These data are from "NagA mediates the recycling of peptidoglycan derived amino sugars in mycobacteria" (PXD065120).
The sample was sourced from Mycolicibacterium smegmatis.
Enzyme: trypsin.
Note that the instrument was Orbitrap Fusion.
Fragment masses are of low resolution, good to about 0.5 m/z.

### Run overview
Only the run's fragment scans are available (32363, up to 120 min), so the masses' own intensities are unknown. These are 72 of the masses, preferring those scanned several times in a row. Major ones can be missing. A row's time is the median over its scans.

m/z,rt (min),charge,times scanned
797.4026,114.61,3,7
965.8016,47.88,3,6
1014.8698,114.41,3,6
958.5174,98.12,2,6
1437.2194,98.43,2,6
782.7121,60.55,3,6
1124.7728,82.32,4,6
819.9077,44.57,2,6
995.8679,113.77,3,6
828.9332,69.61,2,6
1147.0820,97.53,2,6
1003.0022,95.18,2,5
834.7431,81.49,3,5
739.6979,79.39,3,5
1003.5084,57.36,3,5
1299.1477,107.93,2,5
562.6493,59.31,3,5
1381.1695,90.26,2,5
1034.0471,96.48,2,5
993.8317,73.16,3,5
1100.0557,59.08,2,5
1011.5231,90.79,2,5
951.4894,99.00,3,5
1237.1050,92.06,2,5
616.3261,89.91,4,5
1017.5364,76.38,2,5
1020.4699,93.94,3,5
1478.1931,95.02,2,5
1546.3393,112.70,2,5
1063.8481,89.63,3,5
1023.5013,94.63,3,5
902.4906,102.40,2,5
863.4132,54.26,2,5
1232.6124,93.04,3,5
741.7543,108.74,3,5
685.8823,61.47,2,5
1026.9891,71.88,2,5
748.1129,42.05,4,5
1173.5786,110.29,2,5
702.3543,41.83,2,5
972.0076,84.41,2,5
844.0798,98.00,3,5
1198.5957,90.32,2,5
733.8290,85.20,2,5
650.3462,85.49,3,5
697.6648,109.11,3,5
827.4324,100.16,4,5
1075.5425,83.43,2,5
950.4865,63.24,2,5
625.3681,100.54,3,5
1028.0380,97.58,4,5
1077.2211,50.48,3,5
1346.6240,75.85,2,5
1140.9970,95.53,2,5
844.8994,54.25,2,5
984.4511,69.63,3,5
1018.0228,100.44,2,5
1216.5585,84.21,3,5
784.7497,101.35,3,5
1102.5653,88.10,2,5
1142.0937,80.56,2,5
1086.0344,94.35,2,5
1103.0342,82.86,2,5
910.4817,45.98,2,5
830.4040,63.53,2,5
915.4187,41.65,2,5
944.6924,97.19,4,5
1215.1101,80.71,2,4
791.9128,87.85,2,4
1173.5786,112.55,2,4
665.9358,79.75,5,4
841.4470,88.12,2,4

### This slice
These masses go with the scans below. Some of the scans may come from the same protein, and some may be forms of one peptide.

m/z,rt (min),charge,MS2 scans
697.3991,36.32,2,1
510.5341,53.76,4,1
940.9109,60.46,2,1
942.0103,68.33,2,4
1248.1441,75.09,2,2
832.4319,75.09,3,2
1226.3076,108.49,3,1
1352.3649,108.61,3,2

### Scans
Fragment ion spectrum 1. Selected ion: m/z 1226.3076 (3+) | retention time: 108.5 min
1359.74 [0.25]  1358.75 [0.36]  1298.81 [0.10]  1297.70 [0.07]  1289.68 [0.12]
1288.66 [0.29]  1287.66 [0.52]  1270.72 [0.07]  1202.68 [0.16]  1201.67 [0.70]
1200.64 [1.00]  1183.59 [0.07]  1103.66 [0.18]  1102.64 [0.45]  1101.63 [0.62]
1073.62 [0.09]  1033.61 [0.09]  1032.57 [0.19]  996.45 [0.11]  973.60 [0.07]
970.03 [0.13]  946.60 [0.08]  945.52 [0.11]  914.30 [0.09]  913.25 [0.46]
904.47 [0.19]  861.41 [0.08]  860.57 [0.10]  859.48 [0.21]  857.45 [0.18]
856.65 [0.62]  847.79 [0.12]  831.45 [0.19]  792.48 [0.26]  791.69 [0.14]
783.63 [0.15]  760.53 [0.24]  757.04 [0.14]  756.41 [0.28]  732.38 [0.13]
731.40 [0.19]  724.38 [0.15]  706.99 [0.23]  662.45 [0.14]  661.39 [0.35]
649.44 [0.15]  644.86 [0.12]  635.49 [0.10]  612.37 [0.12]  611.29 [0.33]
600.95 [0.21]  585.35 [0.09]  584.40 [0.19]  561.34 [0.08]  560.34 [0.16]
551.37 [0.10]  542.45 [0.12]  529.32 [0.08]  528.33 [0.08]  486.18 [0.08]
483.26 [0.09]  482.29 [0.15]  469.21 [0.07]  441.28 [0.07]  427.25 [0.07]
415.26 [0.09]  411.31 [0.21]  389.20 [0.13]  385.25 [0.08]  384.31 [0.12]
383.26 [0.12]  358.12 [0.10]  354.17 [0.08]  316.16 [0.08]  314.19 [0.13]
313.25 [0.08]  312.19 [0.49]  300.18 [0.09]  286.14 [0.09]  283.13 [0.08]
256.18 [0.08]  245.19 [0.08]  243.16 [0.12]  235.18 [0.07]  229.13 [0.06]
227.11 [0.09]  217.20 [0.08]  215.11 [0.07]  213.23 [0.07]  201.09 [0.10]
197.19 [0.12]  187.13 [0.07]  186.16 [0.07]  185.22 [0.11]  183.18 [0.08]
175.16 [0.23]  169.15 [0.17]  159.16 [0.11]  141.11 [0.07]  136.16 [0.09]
Peaks accounted for:
y1: 175.16
y3: 389.20
y5: 560.34
y6: 661.39
y7: 760.53
y8: 831.45
y9: 945.52
y10: 1032.57
y12: 1200.64
y12^2: 600.95
y13: 1287.66
y14: 1358.75
b5: 584.40
b6: 731.40
b7: 859.48
b9: 973.60
b10: 1101.63
b10^2: 551.37
b12: 1297.70
b12^2: 649.44
b13^2: 706.99
b14^2: 756.41
b16^2: 856.65
b17^2: 913.25
y12-NH3: 1183.59
y13-NH3: 1270.72
a10: 1073.62
immonium Y: 136.16
b5 13C: 585.35
y6 13C: 662.45
b7 13C: 860.57
y9 13C: 946.60
y10 13C: 1033.61
b10 13C: 1102.64
y12 13C: 1201.67
y14 13C: 1359.74
Peptide matches:
1) RLNSLFQGGQPVDVAELIAYFASPASNAVTGNTIR	near certain
Protein: 3-oxoacyl-acyl-carrier protein reductase FabG4 (fabG4, I7G1P3)

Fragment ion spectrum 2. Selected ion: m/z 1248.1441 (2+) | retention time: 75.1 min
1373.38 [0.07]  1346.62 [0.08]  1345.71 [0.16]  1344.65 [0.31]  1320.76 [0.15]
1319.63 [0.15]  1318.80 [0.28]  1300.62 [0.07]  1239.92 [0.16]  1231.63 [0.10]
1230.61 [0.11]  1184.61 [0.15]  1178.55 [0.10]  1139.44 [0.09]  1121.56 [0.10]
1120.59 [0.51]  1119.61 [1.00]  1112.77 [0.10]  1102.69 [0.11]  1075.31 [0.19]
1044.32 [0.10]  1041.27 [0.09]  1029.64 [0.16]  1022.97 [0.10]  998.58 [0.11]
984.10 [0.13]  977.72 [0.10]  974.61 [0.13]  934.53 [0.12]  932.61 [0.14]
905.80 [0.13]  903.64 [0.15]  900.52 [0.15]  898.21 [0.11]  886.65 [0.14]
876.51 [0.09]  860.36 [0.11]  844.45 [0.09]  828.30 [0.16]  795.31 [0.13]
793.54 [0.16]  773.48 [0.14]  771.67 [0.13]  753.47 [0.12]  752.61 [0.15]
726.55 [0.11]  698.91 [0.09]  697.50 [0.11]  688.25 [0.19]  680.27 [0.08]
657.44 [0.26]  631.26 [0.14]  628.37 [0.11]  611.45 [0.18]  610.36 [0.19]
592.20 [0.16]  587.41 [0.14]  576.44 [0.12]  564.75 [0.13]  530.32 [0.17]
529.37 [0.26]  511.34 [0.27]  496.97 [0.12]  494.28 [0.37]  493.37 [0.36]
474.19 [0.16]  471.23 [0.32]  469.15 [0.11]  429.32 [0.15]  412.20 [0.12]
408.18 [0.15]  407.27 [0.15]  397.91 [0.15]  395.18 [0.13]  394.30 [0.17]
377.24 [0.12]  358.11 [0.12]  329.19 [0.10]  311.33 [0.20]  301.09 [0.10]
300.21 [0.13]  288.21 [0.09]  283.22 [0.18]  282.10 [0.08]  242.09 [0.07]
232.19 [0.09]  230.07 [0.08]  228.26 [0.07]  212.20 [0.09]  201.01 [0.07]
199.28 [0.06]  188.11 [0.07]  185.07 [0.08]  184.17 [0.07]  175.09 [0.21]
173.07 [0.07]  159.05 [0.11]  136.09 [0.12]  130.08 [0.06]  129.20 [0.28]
Peaks accounted for:
y1: 175.09
y3: 407.27
y4: 494.28
y7: 793.54
y11: 1119.61
y13: 1318.80
y18^2: 934.53
y19^2: 984.10
b2: 129.20
b3: 230.07
b4: 329.19
b6: 529.37
b7: 628.37
y2-H2O: 288.21
y13-H2O: 1300.62
b3-H2O: 212.20
b4-H2O: 311.33
b6-H2O: 511.34
b7-H2O: 610.36
b8-H2O: 773.48
b9-H2O: 886.65
a9 or y8-H2O: 876.51
b13-H2O or y12-NH3: 1230.61
immonium Y: 136.09
y11 13C: 1120.59
y13 13C: 1319.63
Peptide matches:
1) GATVSLVYLSADAKPGATGLESTMR	near certain
Protein: 3-oxoacyl-acyl-carrier protein reductase FabG4 (fabG4, I7G1P3)

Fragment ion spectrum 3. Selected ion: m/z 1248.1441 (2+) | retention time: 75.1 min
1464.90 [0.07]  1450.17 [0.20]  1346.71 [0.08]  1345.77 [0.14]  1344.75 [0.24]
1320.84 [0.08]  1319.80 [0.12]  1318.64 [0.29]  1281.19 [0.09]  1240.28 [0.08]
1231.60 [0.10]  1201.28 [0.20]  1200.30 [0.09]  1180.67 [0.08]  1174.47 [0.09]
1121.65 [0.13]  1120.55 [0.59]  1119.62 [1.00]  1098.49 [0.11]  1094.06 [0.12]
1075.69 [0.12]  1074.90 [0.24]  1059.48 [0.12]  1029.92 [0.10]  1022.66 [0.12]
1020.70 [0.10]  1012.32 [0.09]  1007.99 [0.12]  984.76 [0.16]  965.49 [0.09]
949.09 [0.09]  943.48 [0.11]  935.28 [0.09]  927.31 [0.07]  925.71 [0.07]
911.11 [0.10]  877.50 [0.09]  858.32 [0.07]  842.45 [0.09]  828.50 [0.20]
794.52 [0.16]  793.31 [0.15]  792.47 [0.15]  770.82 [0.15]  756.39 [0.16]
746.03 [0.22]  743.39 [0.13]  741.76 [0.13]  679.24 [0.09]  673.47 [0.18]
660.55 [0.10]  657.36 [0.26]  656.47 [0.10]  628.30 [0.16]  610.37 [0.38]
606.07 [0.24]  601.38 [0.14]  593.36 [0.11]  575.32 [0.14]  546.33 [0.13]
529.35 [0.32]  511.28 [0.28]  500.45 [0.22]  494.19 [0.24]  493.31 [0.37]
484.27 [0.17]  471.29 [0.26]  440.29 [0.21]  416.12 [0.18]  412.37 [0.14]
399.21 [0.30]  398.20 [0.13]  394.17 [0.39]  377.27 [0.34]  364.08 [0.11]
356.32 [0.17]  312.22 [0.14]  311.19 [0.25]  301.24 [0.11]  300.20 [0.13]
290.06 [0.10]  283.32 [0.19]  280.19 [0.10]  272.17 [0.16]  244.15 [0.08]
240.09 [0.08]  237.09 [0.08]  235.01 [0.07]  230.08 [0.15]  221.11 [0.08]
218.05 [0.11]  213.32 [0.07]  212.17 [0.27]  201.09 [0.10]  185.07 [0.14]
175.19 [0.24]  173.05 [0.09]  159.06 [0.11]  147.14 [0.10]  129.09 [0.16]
The same precursor as scan 2 and at about the same time. The peaks in common include that scan's b2, b3, b6, b7, y1, y7, y11 and y13.
Peaks accounted for:
y1: 175.19
y7: 793.31
y9: 965.49
y10: 1022.66
y11: 1119.62
y13: 1318.64
b2: 129.09
b3: 230.08
b5: 416.12
b6: 529.35
b7: 628.30
y18-H2O^2: 925.71
b3-H2O: 212.17
b4-H2O: 311.19
b5-H2O: 398.20
b6-H2O: 511.28
b7-H2O: 610.37
y11 13C: 1120.55
y13 13C: 1319.80
Peptide matches:
1) GATVSLVYLSADAKPGATGLESTMR	near certain
Protein: 3-oxoacyl-acyl-carrier protein reductase FabG4 (fabG4, I7G1P3)

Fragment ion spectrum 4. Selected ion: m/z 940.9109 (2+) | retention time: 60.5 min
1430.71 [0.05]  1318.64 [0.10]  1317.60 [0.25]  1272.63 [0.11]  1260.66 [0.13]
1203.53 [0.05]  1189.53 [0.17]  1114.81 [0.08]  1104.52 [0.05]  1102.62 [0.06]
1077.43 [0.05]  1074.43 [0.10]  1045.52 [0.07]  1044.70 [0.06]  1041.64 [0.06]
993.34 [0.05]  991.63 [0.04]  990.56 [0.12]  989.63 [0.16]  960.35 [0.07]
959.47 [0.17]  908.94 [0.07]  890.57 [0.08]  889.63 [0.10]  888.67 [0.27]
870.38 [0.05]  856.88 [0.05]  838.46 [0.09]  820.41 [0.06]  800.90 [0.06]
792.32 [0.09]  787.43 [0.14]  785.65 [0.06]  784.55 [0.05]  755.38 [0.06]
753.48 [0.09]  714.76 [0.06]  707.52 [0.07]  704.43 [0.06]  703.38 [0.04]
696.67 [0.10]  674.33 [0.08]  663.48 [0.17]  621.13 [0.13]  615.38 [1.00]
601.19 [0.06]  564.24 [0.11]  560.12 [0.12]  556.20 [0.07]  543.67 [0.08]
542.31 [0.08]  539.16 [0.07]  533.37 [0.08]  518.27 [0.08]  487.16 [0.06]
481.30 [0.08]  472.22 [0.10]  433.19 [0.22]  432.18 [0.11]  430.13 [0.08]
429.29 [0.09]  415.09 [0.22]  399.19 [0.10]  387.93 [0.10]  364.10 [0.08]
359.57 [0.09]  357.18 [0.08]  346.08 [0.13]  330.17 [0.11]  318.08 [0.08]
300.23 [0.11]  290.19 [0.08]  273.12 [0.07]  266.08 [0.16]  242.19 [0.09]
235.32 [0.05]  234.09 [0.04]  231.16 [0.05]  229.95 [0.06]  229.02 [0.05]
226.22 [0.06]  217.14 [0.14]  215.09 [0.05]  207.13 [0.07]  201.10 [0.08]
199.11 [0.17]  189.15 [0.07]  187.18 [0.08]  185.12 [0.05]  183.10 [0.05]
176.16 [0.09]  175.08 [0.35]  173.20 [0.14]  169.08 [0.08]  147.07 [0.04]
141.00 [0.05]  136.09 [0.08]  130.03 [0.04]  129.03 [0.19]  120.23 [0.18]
Peaks accounted for:
y1: 175.08
y2: 290.19
y4: 518.27
y5: 615.38
y7: 787.43
y9: 959.47
y10: 1074.43
y11: 1189.53
y12: 1260.66
y13: 1317.60
y14: 1430.71
b2: 217.14
b3: 364.10
b5: 564.24
b10: 993.34
y2-NH3: 273.12
y8-H2O: 870.38
b2-H2O: 199.11
b3-H2O: 346.08
b4-H2O: 433.19
b7-H2O: 674.33
a2: 189.15
immonium F: 120.23
y9 13C: 960.35
y13 13C: 1318.64
Peptide matches:
1) ESFSLGADDATGDPEVDR	near certain
Protein: 2OG-Fe(II) oxygenase (MSMEI_4568, I7FI13)

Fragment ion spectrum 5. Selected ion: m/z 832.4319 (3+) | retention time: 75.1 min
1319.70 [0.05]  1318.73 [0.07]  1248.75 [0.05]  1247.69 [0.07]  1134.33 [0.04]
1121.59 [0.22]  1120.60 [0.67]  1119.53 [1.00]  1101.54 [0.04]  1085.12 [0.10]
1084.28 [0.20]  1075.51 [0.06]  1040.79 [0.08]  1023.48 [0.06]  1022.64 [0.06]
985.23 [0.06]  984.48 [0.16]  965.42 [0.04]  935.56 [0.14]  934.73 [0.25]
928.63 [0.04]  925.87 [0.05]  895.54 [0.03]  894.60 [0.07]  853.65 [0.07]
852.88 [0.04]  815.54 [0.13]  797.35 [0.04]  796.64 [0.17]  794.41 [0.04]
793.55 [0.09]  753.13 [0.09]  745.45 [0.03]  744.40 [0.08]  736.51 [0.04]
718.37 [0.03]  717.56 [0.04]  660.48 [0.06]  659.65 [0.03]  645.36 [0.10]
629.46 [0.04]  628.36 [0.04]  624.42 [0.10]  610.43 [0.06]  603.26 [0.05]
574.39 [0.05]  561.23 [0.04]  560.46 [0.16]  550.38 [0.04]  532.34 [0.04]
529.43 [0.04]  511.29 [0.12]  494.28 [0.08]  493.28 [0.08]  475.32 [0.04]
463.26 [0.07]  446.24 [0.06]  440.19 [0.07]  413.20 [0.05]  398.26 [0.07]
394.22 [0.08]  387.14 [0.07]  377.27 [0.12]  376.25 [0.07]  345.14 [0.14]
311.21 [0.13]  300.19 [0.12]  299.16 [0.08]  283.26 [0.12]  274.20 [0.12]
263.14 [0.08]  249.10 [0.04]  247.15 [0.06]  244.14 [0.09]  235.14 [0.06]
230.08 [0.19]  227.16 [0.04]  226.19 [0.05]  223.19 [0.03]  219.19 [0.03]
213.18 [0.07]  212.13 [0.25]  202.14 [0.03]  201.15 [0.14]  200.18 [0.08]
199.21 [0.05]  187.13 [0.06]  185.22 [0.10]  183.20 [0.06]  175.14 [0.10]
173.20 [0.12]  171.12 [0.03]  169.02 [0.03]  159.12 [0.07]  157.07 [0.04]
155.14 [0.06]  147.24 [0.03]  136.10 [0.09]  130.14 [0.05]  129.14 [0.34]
The same neutral mass as scan 2, at another charge and at about the same time. Recurring here: that scan's b6, b7, y1, y7, y11, y13, y18^2 and y19^2.
Peaks accounted for:
y1: 175.14
y7: 793.55
y9: 965.42
y11: 1119.53
y11^2: 560.46
y12: 1247.69
y12^2: 624.42
y13: 1318.73
y15^2: 753.13
y16^2: 796.64
y17^2: 852.88
y18^2: 934.73
y19^2: 984.48
y20^2: 1040.79
y21^2: 1084.28
b2: 129.14
b3: 230.08
b6: 529.43
b7: 628.36
y1-H2O: 157.07
y11-H2O: 1101.54
b3-H2O: 212.13
b4-H2O: 311.21
b5-H2O: 398.26
b6-H2O: 511.29
b7-H2O: 610.43
immonium Y: 136.10
y7 13C: 794.41
y11 13C: 1120.60
y13 13C: 1319.70
Peptide matches:
1) GATVSLVYLSADAKPGATGLESTMR	near certain
Protein: 3-oxoacyl-acyl-carrier protein reductase FabG4 (fabG4, I7G1P3)

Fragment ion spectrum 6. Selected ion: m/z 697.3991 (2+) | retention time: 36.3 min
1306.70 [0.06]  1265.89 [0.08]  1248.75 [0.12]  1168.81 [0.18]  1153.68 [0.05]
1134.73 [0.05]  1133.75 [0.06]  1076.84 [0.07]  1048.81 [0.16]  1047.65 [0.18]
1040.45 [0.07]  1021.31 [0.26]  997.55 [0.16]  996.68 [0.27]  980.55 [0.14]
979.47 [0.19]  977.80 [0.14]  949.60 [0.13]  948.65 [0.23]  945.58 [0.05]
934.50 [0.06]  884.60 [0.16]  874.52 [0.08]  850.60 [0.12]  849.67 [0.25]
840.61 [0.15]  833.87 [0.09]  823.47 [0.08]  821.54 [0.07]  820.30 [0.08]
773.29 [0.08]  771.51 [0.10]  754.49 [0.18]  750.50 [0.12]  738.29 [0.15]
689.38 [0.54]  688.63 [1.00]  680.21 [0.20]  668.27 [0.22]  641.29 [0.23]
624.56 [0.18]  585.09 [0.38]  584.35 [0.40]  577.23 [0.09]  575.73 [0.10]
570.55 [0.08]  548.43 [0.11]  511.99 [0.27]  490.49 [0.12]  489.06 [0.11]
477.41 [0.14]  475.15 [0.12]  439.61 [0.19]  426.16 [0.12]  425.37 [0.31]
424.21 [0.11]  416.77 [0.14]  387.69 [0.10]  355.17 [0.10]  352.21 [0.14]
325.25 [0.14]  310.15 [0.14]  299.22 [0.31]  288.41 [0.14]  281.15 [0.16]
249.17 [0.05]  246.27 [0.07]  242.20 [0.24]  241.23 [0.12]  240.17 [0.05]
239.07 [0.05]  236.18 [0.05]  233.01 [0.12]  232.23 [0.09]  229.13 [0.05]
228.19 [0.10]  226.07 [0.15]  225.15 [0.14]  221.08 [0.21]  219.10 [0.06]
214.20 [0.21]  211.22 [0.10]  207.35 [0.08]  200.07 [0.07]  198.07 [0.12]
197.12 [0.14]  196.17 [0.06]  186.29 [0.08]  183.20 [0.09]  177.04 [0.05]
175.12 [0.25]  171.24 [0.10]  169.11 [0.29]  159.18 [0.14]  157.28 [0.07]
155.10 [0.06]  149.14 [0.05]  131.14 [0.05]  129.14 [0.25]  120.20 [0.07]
Peaks accounted for:
y1: 175.12
y6: 771.51
y8: 996.68
y9^2: 548.43
y11: 1265.89
b2: 242.20
b3: 299.22
y6-NH3: 754.49
y11-NH3: 1248.75
b2-NH3: 225.15
b3-H2O: 281.15
b5-H2O: 477.41
a2: 214.20
prec-H2O^2: 688.63
prec-NH3^2: 689.38
y8 13C: 997.55
Peptide matches:
1) QLGVPQPETLRR	near certain
Protein: 3-oxoacyl-acyl-carrier protein reductase FabG4 (fabG4, I7G1P3)

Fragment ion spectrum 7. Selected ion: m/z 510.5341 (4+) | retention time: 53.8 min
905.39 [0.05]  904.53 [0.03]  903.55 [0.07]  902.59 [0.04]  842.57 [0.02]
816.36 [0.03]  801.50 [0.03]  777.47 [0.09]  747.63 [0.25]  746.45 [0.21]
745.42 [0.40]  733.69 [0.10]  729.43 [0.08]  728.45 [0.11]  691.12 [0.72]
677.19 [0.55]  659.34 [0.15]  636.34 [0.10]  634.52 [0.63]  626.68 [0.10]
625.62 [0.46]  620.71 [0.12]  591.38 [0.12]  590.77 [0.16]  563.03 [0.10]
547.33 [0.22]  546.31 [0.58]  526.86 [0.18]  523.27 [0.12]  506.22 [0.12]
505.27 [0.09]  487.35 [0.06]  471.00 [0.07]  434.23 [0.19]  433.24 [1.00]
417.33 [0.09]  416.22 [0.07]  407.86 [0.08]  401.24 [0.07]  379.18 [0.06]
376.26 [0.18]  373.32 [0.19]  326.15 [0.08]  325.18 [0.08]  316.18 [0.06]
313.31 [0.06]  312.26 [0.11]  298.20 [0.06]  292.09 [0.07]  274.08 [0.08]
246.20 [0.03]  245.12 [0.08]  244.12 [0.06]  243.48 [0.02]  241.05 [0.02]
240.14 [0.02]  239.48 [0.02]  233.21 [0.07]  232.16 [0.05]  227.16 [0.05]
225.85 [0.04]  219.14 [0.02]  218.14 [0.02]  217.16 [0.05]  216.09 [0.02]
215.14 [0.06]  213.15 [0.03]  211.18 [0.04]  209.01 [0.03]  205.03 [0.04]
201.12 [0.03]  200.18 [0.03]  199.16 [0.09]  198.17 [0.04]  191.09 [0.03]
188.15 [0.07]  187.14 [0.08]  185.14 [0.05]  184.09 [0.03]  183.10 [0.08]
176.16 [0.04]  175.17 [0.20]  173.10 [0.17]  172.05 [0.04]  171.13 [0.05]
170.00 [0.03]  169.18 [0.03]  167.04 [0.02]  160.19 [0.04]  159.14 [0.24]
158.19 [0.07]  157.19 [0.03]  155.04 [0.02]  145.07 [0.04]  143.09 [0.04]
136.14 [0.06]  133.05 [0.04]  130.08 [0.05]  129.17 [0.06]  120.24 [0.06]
Peaks accounted for:
y1: 175.17
y2: 232.16
y4: 376.26
y5: 433.24
y6: 546.31
y7: 659.34
b6: 745.42
b6^2: 373.32
b9^2: 526.86
b12^2: 634.52
b13^2: 691.12
b14^2: 747.63
y2-NH3: 215.14
y5-NH3: 416.22
b6-NH3: 728.45
b12-H2O^2: 625.62
a1: 129.17
prec-H2O^4: 506.22
immonium Y: 136.14
y5 13C: 434.23
y6 13C: 547.33
b6 13C: 746.45
Peptide matches:
1) RYRPGDPPLAGSLLIGGSGR	near certain
Protein: 3-oxoacyl-acyl-carrier protein reductase FabG4 (fabG4, I7G1P3)

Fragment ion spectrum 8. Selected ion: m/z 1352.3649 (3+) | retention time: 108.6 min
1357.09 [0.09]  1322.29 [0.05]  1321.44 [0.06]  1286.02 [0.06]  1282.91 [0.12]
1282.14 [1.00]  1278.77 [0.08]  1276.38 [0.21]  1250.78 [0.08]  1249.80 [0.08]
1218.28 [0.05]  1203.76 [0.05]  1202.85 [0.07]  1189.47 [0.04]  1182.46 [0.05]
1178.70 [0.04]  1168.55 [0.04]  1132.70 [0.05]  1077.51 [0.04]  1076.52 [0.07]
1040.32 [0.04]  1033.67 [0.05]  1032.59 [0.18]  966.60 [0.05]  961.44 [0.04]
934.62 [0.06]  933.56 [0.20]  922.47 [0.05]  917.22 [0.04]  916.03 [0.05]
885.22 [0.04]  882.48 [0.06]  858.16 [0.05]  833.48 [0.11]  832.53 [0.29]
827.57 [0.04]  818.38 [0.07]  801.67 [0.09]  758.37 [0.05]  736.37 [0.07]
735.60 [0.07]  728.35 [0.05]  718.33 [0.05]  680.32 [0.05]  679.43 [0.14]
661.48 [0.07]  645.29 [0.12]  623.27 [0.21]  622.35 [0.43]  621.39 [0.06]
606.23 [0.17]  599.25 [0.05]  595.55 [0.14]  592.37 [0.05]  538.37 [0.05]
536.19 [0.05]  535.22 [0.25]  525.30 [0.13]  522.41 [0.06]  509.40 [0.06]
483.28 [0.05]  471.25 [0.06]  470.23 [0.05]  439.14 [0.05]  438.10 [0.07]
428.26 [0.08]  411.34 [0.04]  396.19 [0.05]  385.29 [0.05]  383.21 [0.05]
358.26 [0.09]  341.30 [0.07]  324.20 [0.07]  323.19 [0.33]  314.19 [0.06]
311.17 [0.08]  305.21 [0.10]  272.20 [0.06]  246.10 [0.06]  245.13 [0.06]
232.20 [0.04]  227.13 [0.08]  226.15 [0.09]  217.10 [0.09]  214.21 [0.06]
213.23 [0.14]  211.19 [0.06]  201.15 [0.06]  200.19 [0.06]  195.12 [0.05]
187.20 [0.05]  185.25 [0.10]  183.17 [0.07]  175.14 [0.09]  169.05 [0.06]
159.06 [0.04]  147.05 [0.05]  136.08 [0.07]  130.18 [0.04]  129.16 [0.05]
Peaks accounted for:
y1: 175.14
y2: 232.20
y4: 428.26
y5: 525.30
y6: 622.35
y7: 735.60
y8: 832.53
y9: 933.56
y10: 1032.59
y12: 1202.85
y18^2: 966.60
y35^3: 1282.14
b2: 213.23
b5: 535.22
b8: 818.38
y3-NH3: 314.19
b2-H2O: 195.12
a2: 185.25
immonium Y: 136.08
b5 13C: 536.19
y6 13C: 623.27
y8 13C: 833.48
y9 13C: 934.62
y10 13C: 1033.67
y12 13C: 1203.76
Peptide matches:
1) VLPPQPDAPEEDLVSLIYFYEANHDAVVTPLPPPVGR	very likely
Protein: 2OG-Fe(II) oxygenase (MSMEI_4568, I7FI13)

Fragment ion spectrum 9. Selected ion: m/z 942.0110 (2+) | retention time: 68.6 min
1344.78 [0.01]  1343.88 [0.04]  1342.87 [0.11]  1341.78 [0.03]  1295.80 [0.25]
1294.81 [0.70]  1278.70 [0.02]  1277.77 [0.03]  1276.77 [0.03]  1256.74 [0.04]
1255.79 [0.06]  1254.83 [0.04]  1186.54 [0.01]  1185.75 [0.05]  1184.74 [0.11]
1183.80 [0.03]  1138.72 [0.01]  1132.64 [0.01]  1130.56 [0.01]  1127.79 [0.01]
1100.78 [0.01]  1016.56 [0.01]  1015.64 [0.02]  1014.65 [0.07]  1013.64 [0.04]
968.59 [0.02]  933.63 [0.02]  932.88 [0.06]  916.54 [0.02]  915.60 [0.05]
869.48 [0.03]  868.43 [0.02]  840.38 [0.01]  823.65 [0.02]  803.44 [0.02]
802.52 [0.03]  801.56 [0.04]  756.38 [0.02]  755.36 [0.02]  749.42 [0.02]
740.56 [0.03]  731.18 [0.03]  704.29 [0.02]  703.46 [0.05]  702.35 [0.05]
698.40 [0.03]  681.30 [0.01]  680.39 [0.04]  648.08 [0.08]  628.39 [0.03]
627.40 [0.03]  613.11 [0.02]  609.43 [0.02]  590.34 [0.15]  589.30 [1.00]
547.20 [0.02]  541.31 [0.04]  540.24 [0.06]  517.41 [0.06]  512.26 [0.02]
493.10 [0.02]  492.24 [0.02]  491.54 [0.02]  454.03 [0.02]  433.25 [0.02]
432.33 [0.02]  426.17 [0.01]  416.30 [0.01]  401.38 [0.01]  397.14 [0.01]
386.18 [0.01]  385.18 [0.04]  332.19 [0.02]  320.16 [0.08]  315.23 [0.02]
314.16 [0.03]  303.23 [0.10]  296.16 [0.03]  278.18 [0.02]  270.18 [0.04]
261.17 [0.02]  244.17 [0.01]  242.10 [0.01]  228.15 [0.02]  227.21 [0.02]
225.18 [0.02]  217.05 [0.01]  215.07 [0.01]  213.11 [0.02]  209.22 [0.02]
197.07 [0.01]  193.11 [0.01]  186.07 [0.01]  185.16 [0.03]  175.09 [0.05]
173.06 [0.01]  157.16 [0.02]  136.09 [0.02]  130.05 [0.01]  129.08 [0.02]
Peaks accounted for:
y1: 175.09
y14: 1294.81
y14^2: 648.08
b2: 320.16
b5: 589.30
y14-H2O: 1276.77
y14-NH3: 1277.77
b2-NH3: 303.23
a8: 868.43
b5 13C: 590.34
y14-NH3 13C: 1278.70
y14 13C: 1295.80
Peptide matches:
1) YRPGDPPLAGSLLIGGSGR	very likely
Protein: 3-oxoacyl-acyl-carrier protein reductase FabG4 (fabG4, I7G1P3)

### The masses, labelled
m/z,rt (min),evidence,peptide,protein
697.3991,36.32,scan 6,QLGVPQPETLRR,fabG4
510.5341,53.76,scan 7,RYRPGDPPLAGSLLIGGSGR,fabG4
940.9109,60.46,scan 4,ESFSLGADDATGDPEVDR,2OG-Fe(II) oxygenase (I7FI13)
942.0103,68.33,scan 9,YRPGDPPLAGSLLIGGSGR,fabG4
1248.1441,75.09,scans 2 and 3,GATVSLVYLSADAKPGATGLESTMR,fabG4
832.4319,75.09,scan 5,GATVSLVYLSADAKPGATGLESTMR,fabG4
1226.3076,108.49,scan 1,RLNSLFQGGQPVDVAELIAYFASPASNAVTGNTIR,fabG4
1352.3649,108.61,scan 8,VLPPQPDAPEEDLVSLIYFYEANHDAVVTPLPPPVGR,2OG-Fe(II) oxygenase (I7FI13)

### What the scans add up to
- Scans 1, 2, 3, 5, 6, 7 and 9: 5 peptides of 3-oxoacyl-acyl-carrier protein reductase FabG4 (fabG4, I7G1P3). These scans cover residues 21-51, 151-175 and 407-441 of its 450 residues.
- Scans 4 and 8: 2 peptides of 2OG-Fe(II) oxygenase (MSMEI_4568, I7FI13). These scans cover residues 107-124 and 267-303 of its 326 residues.